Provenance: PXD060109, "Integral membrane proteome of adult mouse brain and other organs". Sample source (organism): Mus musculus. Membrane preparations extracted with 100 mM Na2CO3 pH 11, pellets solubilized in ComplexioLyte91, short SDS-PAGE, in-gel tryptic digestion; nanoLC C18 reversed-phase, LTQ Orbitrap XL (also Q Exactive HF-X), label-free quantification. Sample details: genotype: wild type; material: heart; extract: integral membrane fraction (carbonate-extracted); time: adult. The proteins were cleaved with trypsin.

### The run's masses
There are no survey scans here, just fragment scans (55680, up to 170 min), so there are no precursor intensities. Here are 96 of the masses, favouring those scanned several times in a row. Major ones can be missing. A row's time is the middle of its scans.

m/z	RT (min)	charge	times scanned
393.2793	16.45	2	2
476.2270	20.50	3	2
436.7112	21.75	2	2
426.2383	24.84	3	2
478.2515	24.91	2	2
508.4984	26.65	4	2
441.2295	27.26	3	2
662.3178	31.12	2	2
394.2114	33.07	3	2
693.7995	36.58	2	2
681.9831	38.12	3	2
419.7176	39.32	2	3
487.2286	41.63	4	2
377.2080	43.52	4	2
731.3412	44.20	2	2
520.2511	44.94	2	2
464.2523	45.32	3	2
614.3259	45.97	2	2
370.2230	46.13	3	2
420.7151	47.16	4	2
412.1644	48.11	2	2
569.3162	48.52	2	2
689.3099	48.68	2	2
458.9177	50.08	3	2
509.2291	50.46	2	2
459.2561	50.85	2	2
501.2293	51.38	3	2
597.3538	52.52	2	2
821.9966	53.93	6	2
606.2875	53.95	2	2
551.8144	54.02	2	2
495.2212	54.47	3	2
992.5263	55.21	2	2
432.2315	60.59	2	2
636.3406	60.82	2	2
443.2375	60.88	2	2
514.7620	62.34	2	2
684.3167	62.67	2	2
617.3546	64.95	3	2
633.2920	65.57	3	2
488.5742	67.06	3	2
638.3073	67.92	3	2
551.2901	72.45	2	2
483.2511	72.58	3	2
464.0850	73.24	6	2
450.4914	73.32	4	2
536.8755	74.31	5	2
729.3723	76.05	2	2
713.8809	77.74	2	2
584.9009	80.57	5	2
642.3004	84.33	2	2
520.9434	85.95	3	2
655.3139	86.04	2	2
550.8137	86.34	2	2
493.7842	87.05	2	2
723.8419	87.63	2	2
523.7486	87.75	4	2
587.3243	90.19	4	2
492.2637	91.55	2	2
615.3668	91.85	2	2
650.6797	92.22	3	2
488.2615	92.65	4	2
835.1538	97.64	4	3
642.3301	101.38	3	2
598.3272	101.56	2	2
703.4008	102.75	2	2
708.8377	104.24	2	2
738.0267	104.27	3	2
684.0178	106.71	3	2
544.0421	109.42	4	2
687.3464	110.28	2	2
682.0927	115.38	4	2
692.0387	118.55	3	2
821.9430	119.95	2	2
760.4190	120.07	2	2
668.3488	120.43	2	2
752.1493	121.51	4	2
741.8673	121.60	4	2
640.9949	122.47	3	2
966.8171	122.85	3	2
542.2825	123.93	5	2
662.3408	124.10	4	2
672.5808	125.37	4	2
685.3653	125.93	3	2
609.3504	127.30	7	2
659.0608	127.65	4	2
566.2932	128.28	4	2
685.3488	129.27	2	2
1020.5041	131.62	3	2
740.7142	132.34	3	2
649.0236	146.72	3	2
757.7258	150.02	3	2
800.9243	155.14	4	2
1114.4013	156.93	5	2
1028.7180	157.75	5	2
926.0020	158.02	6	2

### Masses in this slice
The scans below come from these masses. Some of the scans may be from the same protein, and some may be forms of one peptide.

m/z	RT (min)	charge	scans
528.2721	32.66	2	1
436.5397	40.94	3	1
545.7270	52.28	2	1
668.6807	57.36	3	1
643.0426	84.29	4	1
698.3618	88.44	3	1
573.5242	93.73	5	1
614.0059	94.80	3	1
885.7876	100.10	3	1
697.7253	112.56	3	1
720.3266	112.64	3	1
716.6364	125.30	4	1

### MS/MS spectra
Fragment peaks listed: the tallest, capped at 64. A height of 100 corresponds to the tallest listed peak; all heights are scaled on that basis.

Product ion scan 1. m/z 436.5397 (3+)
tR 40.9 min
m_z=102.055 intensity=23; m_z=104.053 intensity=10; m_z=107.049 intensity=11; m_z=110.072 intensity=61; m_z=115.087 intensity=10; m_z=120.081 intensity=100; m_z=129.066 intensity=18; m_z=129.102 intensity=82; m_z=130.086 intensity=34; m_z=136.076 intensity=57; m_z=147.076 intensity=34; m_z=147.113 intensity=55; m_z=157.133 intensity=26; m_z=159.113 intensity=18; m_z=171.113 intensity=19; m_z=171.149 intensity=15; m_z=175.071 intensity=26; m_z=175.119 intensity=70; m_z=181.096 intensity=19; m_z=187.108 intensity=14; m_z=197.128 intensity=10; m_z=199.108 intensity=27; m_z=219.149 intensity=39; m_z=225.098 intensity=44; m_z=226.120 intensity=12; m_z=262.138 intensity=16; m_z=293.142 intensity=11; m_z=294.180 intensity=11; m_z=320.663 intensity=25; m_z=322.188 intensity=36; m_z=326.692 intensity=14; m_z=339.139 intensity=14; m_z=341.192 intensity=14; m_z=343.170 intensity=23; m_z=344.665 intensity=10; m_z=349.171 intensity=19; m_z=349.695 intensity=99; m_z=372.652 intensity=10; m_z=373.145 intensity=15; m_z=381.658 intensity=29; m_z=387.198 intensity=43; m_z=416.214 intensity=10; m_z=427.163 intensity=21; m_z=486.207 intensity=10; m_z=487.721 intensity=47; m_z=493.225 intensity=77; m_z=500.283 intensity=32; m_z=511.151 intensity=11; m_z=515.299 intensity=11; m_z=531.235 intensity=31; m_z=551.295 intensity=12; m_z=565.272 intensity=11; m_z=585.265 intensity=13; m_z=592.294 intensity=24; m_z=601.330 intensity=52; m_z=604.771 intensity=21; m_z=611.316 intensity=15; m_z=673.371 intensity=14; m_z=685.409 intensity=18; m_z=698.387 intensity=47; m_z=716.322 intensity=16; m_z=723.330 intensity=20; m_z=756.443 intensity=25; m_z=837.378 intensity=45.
First choice: VFSHNMVGSSDK
Probability: 99%
Interpreted peaks:
120.08  imm F
129.10  y1-18
493.23  y5
110.07  imm H
147.11  y1
487.72  y9^2+
837.38  y8
219.15  a2
130.09  y1-17
531.24  y10^2+
592.29  y6
604.77  y11^2+
723.33  y7
349.17  y3
262.14  y2
716.32  b6
339.14  internal SHN
293.14  b5^2+
104.05  imm M
486.21  internal FSHN

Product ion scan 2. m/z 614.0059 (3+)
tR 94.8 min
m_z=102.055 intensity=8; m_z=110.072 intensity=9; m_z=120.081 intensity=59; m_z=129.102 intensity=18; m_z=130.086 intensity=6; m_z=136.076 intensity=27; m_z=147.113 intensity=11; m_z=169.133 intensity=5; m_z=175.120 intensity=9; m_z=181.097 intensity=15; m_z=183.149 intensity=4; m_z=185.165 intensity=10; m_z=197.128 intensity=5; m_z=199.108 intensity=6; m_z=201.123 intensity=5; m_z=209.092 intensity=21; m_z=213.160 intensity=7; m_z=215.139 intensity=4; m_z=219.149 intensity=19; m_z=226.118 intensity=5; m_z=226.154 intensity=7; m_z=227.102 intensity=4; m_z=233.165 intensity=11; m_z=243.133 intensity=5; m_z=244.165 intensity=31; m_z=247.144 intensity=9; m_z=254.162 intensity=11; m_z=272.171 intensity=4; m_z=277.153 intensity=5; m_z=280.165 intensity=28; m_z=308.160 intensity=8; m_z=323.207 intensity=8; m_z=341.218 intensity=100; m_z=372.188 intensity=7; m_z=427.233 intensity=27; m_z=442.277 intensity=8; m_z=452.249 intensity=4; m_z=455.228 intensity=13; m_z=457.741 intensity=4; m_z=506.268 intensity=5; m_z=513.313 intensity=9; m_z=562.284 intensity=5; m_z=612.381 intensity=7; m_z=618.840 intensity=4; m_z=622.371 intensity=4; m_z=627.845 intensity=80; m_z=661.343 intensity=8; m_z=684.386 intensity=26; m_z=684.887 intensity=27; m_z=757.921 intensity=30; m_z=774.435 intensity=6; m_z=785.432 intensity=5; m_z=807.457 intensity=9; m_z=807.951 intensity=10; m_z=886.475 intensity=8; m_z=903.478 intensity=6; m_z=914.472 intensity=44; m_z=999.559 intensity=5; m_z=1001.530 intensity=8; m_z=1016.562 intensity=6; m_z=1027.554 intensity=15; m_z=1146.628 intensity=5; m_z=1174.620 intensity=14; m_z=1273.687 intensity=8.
First choice: EPVFIPRPGITYEPPK
Probability: 99%
Interpreted peaks:
341.22  y3
627.85  y11^2+
120.08  imm F
244.17  y2
757.92  y13^2+
684.89  y12^2+ M+1
136.08  imm Y
684.39  y12^2+
209.09  b2-18
219.15  internal VF-28
129.10  y1-18
455.23  b4-18
254.16  internal PR
147.11  y1
807.95  y14^2+ M+1
247.14  internal VF
807.46  y14^2+
1001.53  y9
323.21  y3-18
308.16  b3-18
102.06  a1
226.15  y2-18
130.09  y1-17
199.11  a2
197.13  internal PV
169.13  internal PV-28
622.37  internal PRPGIT
618.84  y11-18^2+
452.25  y4-18
227.10  b2
215.14  internal IT

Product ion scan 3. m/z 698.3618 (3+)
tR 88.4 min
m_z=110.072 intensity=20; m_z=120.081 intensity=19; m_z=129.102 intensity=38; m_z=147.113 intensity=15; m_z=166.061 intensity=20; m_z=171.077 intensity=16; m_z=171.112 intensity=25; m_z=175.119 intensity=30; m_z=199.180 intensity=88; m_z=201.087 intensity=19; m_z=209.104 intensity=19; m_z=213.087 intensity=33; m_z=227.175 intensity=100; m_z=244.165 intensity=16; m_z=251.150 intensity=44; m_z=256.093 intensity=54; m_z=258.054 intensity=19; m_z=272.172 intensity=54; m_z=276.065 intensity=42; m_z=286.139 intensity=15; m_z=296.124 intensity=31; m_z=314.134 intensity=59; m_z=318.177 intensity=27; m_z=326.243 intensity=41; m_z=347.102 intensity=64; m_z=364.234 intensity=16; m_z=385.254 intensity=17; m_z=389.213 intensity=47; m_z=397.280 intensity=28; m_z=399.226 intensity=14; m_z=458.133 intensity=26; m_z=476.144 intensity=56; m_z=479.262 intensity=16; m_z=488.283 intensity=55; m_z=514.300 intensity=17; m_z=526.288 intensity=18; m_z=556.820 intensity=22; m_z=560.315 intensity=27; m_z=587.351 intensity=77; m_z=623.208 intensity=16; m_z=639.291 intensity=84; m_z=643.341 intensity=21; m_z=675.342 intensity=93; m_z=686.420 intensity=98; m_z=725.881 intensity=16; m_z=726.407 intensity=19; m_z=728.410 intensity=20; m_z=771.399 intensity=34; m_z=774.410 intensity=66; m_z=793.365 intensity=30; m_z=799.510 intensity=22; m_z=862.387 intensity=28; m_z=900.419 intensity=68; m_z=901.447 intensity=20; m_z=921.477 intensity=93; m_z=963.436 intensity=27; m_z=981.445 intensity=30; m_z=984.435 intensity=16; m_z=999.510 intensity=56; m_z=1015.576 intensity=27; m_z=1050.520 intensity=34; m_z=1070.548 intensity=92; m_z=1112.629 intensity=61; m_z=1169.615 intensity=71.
First choice: IHLDC[+57.0215]PGSTPDTIVVVAGNK
Probability: 99%
Interpreted peaks:
686.42  y7
639.29  b5
587.35  y6
1112.63  y11
314.13  internal TPD
488.28  y5
389.21  y4
251.15  b2
129.10  y1-18
296.12  internal TPD-18
793.37  b7
981.45  b9
862.39  b8-18
318.18  y3
963.44  b9-18
1015.58  y10
799.51  y8
556.82  y11^2+
110.07  imm H
526.29  internal PDTIV
479.26  b4
364.23  b3
147.11  y1
286.14  internal STP
Probably co-isolated: LIVAVEQEEIPR, charge 2, m/z 698.40; its peaks: y1 175.12, b2 227.18, y2 272.17, b3 326.24, y3 385.25, b4 397.28, y4 514.30, y5 643.34, y6 771.40, y8 999.51, y9 1070.55, y10 1169.62

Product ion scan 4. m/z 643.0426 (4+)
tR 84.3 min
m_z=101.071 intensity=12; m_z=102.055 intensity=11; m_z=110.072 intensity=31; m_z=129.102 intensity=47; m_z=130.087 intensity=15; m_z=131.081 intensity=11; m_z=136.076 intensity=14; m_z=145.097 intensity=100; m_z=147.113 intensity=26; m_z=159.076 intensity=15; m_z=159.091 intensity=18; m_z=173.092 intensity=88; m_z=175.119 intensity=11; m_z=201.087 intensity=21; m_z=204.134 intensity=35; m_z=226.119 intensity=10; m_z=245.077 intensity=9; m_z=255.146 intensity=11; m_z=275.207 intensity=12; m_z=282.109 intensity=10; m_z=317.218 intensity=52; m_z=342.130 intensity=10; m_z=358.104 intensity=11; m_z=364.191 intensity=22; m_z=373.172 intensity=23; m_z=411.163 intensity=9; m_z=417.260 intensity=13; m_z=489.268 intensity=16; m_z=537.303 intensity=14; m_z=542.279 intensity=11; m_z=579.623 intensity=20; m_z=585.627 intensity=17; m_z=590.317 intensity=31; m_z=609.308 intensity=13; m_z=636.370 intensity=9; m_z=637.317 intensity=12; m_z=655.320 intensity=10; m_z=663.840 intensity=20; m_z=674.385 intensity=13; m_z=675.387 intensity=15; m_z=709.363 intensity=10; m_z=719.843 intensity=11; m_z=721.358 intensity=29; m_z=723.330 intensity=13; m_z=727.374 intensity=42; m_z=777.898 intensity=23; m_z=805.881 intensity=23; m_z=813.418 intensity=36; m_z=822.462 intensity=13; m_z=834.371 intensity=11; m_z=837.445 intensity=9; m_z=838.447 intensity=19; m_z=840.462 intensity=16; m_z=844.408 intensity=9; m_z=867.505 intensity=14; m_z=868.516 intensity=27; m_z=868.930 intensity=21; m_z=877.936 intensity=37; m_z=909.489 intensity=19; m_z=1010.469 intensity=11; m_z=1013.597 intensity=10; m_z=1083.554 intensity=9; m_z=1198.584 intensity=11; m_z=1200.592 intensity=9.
First choice: ASTGPHPDAPEDAGADEEWVFDKK
Probability: 90%
Interpreted peaks:
129.10  y1-18
110.07  imm H
147.11  y1
159.09  imm W
159.08  b2
130.09  y1-17
537.30  y4
275.21  y2
131.08  a2
102.06  imm E
834.37  b9
636.37  y5

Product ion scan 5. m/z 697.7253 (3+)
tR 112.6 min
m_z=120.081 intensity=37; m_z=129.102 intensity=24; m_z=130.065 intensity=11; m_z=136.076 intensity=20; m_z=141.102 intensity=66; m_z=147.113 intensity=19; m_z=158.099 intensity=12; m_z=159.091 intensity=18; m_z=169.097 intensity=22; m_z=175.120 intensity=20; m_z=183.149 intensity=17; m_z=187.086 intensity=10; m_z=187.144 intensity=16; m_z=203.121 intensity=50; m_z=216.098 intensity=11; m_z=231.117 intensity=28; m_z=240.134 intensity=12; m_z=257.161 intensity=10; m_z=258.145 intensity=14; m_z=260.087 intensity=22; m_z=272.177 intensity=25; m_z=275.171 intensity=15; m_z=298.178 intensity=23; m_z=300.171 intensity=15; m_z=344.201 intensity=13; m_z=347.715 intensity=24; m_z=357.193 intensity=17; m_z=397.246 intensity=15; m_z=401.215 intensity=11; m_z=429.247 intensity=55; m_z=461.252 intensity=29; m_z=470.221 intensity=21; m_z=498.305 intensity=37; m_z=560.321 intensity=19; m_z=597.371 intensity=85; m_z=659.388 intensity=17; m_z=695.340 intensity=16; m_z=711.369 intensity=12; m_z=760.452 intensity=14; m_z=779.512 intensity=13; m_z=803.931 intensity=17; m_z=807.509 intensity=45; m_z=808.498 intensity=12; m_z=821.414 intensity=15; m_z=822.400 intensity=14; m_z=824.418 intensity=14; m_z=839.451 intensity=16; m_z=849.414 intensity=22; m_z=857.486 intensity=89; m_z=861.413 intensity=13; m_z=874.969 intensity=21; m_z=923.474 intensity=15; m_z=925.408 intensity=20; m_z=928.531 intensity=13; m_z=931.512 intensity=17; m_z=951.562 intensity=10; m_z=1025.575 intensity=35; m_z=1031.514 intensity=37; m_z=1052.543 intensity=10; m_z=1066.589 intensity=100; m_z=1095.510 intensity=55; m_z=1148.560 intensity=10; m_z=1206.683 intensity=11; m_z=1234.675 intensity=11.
First choice: LRLDVPISGDPAPTVVWQK
Probability: 99%
Interpreted peaks:
1066.59  b10
857.49  y7
597.37  b5
141.10  internal PA-28
429.25  y7^2+
807.51  b7
498.31  b4
1025.58  y9
461.25  y3
129.10  y1-18
347.72  b6^2+
298.18  internal PIS
169.10  internal PA
260.09  internal SGD
470.22  internal PISGD
147.11  y1
560.32  y4
159.09  imm W
659.39  y5
397.25  internal VPIS
275.17  y2
258.15  y2-17
928.53  y8
779.51  a7
1234.68  b12
1206.68  a12
951.56  b9
257.16  y2-18

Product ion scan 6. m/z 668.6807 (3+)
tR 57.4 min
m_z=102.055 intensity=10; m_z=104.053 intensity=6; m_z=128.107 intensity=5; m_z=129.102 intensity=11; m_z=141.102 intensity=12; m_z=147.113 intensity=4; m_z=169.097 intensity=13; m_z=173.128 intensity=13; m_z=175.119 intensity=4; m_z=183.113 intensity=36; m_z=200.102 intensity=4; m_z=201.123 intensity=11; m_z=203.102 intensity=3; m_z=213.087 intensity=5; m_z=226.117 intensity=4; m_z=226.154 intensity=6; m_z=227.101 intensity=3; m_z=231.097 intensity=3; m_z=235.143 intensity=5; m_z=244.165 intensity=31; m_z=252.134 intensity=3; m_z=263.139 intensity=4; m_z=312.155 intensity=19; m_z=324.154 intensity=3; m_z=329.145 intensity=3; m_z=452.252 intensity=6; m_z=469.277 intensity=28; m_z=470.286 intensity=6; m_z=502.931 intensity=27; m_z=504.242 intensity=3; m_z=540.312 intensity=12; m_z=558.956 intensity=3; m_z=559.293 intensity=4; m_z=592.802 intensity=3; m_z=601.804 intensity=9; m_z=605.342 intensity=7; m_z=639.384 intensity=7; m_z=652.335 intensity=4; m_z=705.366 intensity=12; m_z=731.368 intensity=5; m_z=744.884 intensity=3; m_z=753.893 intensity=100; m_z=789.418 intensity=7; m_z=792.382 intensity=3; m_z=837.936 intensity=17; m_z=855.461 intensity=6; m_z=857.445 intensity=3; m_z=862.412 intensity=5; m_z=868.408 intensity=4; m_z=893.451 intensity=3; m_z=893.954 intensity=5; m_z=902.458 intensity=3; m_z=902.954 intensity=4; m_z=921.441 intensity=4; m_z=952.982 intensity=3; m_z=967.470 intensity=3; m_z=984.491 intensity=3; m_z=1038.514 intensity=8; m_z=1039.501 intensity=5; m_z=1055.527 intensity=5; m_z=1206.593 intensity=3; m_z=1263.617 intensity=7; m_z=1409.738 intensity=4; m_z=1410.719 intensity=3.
First choice: VTEPAPPEKAESEVAPGAPK
Probability: 99%
Interpreted peaks:
753.89  y15^2+
183.11  b2-18
244.17  y2
469.28  y5
312.16  b3-18
837.94  y17^2+
169.10  internal PA
173.13  a2
141.10  internal PA-28
705.37  y14^2+
540.31  y6
201.12  b2
129.10  y1-18
102.06  imm E
1038.51  y11-17
789.42  y16^2+
639.38  y7
226.15  y2-18
855.46  y9
452.25  y5-17
893.95  y18-17^2+
235.14  y5^2+
213.09  internal TE-18
1055.53  y11
902.95  y18^2+ M+1
1409.74  y14
147.11  y1
226.12  internal APG
231.10  internal TE
893.45  y18-18^2+
984.49  y10
902.46  y18^2+
744.88  y15-18^2+
227.10  internal EP
952.98  y19^2+
324.15  internal PPE
967.47  y10-17
203.10  internal TE-28

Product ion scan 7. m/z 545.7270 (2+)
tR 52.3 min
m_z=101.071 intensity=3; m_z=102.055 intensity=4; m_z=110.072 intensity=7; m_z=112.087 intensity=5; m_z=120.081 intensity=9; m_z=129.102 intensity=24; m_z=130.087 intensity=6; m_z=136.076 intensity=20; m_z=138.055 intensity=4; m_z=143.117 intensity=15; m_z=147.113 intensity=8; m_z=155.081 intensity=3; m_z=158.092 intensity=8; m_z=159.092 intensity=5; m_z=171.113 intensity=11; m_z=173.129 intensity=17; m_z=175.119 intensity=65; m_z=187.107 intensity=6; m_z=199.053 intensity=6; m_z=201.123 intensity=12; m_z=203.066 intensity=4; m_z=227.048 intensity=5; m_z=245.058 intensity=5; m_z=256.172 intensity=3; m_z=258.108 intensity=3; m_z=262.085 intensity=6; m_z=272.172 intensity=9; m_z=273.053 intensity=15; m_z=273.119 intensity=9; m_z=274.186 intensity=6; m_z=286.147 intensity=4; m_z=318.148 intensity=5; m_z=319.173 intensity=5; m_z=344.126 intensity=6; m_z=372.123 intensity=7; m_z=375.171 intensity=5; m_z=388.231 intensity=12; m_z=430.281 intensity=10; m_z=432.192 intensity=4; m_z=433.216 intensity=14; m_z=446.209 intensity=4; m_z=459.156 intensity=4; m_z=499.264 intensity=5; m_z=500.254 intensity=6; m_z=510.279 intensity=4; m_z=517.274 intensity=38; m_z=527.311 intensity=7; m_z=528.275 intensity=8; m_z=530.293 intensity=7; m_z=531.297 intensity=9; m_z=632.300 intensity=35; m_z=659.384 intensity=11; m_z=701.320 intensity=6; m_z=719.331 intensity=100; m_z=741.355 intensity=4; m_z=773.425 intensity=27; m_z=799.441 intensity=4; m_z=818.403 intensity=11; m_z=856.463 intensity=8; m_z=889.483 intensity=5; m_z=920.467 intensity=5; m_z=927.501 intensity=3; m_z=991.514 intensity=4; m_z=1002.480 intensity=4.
First choice: C[+39.9949]EVSDENVR
Probability: 75%
Interpreted peaks:
719.33  y6
175.12  y1
517.27  y4
632.30  y5
273.05  b2
388.23  y3
818.40  y7
158.09  y1-17
372.12  b3
344.13  a3
274.19  y2
701.32  y6-18
187.11  internal VS
112.09  imm R-17
245.06  a2
499.26  y4-18
459.16  b4
102.06  imm E
203.07  internal SD

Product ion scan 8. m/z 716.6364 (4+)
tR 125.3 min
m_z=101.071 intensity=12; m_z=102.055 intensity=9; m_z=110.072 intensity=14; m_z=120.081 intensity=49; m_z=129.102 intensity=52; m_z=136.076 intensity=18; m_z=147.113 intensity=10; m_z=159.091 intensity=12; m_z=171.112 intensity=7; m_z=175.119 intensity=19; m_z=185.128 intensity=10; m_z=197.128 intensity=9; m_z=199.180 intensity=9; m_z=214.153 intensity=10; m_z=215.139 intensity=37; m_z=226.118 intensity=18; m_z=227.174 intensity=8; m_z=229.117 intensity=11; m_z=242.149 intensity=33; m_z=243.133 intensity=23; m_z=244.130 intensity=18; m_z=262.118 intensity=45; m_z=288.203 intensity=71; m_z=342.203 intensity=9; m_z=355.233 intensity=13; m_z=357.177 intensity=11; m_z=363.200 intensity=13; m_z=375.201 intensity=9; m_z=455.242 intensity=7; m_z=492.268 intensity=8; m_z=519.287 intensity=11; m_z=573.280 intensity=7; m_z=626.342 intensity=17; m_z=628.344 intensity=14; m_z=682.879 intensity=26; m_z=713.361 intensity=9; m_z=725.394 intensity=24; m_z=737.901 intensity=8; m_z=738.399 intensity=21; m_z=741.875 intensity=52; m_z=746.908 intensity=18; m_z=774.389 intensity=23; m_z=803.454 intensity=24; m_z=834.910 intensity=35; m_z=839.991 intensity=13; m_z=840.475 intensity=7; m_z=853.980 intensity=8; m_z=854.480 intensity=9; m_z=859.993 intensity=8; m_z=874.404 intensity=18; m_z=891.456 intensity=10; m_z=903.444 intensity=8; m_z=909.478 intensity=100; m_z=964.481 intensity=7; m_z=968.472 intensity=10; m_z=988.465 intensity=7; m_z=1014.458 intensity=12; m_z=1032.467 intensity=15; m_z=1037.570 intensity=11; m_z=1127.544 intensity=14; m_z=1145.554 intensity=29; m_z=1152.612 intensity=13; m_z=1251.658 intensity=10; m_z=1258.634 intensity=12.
First choice: IENMEDKATLILQIVDKPSPPQDIR
Probability: 99%
Interpreted peaks:
909.48  y8
288.20  y2
741.88  b13-17^2+
215.14  a2
242.15  internal LQ
1145.55  b10
682.88  y12^2+
803.45  y14^2+
725.39  y6
243.13  b2
738.40  y13-17^2+
175.12  y1
226.12  internal PQ
244.13  internal DK
746.91  y13^2+
626.34  y11^2+
1032.47  b9
628.34  y5
1127.54  b10-18
363.20  y6^2+
355.23  internal ILQ
1152.61  y10
1258.63  b11
101.07  imm Q
1014.46  b9-18
519.29  y9^2+
229.12  internal DI
357.18  b3
1037.57  y9
214.15  internal LQ-28
1251.66  y11
102.06  imm E
199.18  internal LI-28
227.17  internal LI
737.90  y13-18^2+
859.99  y15^2+
455.24  y8^2+
573.28  b10^2+

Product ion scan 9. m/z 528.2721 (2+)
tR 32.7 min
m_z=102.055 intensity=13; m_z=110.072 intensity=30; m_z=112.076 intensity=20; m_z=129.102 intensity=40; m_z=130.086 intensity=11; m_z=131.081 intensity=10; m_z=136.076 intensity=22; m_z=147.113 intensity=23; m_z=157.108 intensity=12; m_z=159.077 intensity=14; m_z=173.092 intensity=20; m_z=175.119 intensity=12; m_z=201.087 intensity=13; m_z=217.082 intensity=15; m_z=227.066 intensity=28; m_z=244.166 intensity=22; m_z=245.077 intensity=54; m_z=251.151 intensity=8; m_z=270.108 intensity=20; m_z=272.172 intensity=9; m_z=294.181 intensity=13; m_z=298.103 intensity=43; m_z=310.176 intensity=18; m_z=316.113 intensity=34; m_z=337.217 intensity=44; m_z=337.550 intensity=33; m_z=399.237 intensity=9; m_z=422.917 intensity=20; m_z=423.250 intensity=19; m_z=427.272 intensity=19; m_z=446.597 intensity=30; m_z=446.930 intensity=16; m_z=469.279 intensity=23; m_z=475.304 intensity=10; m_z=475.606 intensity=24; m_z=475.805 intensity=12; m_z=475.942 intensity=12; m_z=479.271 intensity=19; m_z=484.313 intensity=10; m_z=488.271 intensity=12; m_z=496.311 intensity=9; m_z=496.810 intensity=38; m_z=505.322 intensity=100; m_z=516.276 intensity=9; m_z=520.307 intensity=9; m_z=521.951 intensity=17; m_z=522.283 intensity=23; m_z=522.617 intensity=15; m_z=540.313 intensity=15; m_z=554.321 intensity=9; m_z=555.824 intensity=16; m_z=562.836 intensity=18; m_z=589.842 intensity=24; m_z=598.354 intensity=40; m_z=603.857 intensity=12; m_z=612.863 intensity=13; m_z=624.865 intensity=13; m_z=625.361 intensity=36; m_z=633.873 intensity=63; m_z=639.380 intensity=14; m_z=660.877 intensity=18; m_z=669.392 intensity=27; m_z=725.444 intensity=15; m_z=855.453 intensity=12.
Relative to scan 6, the neutral mass is about 948.49 Da lighter. The peaks in common include that scan's y1, y2, y5, y6, y7 and y9.
First choice: AESEVAPGAPK
Probability: 90%
Interpreted peaks:
129.10  y1-18
469.28  y5
147.11  y1
244.17  y2
270.11  b3-18
173.09  a2
540.31  y6
639.38  y7
201.09  b2
102.06  imm E
855.45  y9
130.09  y1-17

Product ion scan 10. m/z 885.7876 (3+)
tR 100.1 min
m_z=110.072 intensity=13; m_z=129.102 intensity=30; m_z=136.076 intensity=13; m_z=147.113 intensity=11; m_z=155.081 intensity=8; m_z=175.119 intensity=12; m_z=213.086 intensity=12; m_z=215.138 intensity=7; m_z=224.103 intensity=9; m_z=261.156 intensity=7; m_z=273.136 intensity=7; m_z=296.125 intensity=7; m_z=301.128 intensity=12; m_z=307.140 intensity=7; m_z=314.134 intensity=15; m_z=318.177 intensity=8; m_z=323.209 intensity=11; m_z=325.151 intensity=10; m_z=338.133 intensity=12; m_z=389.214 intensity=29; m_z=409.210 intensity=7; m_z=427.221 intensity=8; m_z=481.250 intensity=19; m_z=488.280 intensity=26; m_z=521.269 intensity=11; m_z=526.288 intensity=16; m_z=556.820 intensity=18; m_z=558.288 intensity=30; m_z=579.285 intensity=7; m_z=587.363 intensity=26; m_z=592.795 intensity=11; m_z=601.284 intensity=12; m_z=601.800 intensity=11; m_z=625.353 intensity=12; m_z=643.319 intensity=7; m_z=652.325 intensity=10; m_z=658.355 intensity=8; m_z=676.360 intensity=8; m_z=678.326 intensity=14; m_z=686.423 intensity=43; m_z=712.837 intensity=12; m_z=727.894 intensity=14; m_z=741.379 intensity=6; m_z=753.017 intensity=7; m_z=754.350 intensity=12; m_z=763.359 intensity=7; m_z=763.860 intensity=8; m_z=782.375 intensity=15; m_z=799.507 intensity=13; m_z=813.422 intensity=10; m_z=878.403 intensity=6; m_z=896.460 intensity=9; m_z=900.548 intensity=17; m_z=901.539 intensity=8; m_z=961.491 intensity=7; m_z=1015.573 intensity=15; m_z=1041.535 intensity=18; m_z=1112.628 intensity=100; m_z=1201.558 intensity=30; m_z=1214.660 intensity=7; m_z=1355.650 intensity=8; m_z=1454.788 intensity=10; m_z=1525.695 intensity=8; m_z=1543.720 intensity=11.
Against scan 3, this peptide measures about 562.28 Da heavier. The peaks in common include that scan's y3, y4, y5, y7, y8, y10, y11 and y11^2+. Moved by the same mass: scan 3's b2 to 813.42 (b7 here), b4 to 1041.54 (b9 here), b5 to 1201.56 (b10 here), b7 to 1355.65 (b12 here), b9 to 1543.72 (b14 here).
First choice: [-17.0265]-QEPPKIHLDC[+57.0215]PGSTPDTIVVVAGNK
Probability: 99%
Interpreted peaks:
1112.63  y11
686.42  y7
1201.56  b10
129.10  y1-18
389.21  y4
488.28  y5
1041.54  b9
556.82  y11^2+
900.55  y9
526.29  internal PDTIV
314.13  internal TPD
1015.57  y10
727.89  y15^2+
678.33  b12^2+
110.07  imm H
799.51  y8
601.28  b10^2+
712.84  b13-18^2+
338.13  b3
625.35  internal PDTIVV
213.09  a2
323.21  internal PPK
521.27  b9^2+
147.11  y1
1543.72  b14
813.42  b7
1454.79  y15
427.22  internal PDTI
763.86  b14-17^2+
318.18  y3
676.36  b6
1355.65  b12
658.36  b6-18
155.08  internal PG
1525.70  b14-18
273.14  b5-18^2+
763.36  b14-18^2+
215.14  internal TI
261.16  y2
296.13  internal TPD-18
878.40  b16^2+

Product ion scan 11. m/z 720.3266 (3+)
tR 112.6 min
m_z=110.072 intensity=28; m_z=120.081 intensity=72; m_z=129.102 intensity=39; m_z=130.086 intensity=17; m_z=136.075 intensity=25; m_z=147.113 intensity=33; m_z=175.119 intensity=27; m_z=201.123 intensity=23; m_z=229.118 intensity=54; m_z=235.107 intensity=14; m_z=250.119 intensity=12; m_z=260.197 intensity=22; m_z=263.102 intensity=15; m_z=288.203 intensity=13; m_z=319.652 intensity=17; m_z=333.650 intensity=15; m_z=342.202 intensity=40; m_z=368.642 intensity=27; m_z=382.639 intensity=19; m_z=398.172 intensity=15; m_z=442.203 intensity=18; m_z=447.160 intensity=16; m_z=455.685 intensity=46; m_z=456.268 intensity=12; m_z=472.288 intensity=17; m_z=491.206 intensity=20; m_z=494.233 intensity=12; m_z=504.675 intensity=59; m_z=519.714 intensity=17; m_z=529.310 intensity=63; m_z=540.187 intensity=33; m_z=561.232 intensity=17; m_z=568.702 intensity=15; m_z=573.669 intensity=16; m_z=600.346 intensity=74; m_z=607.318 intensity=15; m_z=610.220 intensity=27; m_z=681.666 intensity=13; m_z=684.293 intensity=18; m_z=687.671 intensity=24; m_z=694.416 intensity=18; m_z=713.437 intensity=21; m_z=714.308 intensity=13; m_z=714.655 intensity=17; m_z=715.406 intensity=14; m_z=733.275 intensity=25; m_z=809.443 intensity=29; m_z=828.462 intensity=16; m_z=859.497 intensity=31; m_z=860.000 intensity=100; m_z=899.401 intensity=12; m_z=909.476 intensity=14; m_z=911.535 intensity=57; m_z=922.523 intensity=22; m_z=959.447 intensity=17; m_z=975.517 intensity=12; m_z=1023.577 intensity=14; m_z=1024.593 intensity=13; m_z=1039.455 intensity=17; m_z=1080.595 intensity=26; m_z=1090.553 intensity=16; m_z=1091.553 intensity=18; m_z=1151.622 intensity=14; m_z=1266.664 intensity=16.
First choice: RTS[+79.9663]DSHEDAGTLDFSSLLK
Probability: 50%
Other candidates: RTSDS[+79.9663]HEDAGTLDFSSLLK (confidence 30%); RT[+79.9663]SDSHEDAGTLDFSSLLK (confidence 20%)
Interpreted peaks, taking the likeliest candidate:
120.08  imm F
504.68  b8^2+
229.12  internal LD
455.69  b8-98^2+
129.10  y1-18
147.11  y1
540.19  b4
809.44  y7
110.07  imm H
610.22  b11-18^2+
1080.60  y10
733.28  b13^2+
687.67  precursor-98^3+
201.12  internal SL
260.20  y2
922.52  y8
491.21  b9-98^2+
382.64  b6^2+
684.29  b13-98^2+
694.42  y6
442.20  b4-98
519.71  b10-98^2+
714.66  precursor-17^3+
130.09  y1-17
447.16  b7^2+
1266.66  y12
263.10  internal DF
333.65  b6-98^2+
568.70  b10^2+
398.17  b7-98^2+
1151.62  y11
1023.58  y9
235.11  internal FS

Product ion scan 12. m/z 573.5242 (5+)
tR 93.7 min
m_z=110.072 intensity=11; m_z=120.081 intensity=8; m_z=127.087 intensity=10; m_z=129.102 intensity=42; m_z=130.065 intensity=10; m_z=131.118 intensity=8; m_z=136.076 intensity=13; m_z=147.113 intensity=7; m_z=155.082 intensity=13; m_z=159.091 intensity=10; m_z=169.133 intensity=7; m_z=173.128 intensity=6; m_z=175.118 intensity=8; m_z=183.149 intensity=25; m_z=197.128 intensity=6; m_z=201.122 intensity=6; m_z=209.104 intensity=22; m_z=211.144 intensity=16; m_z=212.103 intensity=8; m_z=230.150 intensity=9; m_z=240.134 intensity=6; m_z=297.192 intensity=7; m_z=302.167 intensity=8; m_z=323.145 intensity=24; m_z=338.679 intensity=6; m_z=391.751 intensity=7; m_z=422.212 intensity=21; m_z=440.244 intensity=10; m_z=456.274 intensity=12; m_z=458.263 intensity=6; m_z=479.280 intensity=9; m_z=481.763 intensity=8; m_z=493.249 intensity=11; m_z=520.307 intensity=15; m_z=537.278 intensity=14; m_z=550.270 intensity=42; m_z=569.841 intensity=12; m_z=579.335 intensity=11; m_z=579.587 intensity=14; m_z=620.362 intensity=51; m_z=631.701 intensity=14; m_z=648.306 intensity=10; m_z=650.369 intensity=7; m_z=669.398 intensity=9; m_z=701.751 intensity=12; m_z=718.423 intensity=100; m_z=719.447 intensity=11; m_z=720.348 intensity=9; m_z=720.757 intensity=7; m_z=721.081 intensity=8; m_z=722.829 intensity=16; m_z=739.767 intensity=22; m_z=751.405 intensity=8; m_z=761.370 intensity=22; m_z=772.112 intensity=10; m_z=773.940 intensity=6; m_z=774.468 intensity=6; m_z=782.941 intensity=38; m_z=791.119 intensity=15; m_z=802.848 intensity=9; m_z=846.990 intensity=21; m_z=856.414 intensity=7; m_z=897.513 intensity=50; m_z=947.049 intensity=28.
First choice: AHNVAGPGGPIVTKEPVTVQEILQRPR
Probability: 99%
Interpreted peaks:
718.42  y12^2+
620.36  y10^2+
897.51  y15^2+
550.27  b6
782.94  y13^2+
947.05  y16^2+
183.15  internal PI-28
323.15  b3
739.77  y20^3+
209.10  b2
761.37  b9
422.21  b4
846.99  y14^2+
211.14  internal PI
520.31  y8^2+
791.12  y22^3+
631.70  y16^3+
155.08  internal GP
701.75  y18^3+
569.84  y9^2+
456.27  y7^2+
493.25  b5
110.07  imm H
772.11  y21^3+
127.09  internal GP-28
479.28  y12^3+
669.40  y17^3+
230.15  internal TK
175.12  y1
212.10  internal GPG
650.37  b14^2+
169.13  internal PV-28
720.76  y19^3+
391.75  y6^2+
173.13  internal VT-28
201.12  internal VT
197.13  internal PV
458.26  internal VTKE
773.94  y13-18^2+

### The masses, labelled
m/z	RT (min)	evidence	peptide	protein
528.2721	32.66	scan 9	AESEVAPGAPK	a variant or close relative of Mybpc3
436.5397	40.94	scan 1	VFSHNMVGSSDK	Mybpc3
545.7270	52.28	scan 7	C[+39.9949]EVSDENVR (uncertain)	Mybpc3, if the peptide is right
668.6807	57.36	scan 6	VTEPAPPEKAESEVAPGAPK	a variant or close relative of Mybpc3
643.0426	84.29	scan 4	ASTGPHPDAPEDAGADEEWVFDKK	a variant or close relative of Mybpc3
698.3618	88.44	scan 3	IHLDC[+57.0215]PGSTPDTIVVVAGNK	a variant or close relative of Mybpc3
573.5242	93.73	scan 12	AHNVAGPGGPIVTKEPVTVQEILQRPR	Mybpc3
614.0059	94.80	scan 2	EPVFIPRPGITYEPPK	Mybpc3
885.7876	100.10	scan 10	[-17.0265]-QEPPKIHLDC[+57.0215]PGSTPDTIVVVAGNK	a variant or close relative of Mybpc3
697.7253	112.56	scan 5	LRLDVPISGDPAPTVVWQK	Mybpc3
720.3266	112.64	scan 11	RTS[+79.9663]DSHEDAGTLDFSSLLK (site uncertain)	a variant or close relative of Mybpc3
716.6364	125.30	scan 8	IENMEDKATLILQIVDKPSPPQDIR	Mybpc3

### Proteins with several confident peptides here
- Scans 1, 2, 3, 4, 5, 6, 8, 9, 10, 11 and 12: 11 peptides of Myosin-binding protein C, cardiac-type (Mybpc3, O70468) or of its close relatives. Scan 7 may belong here too.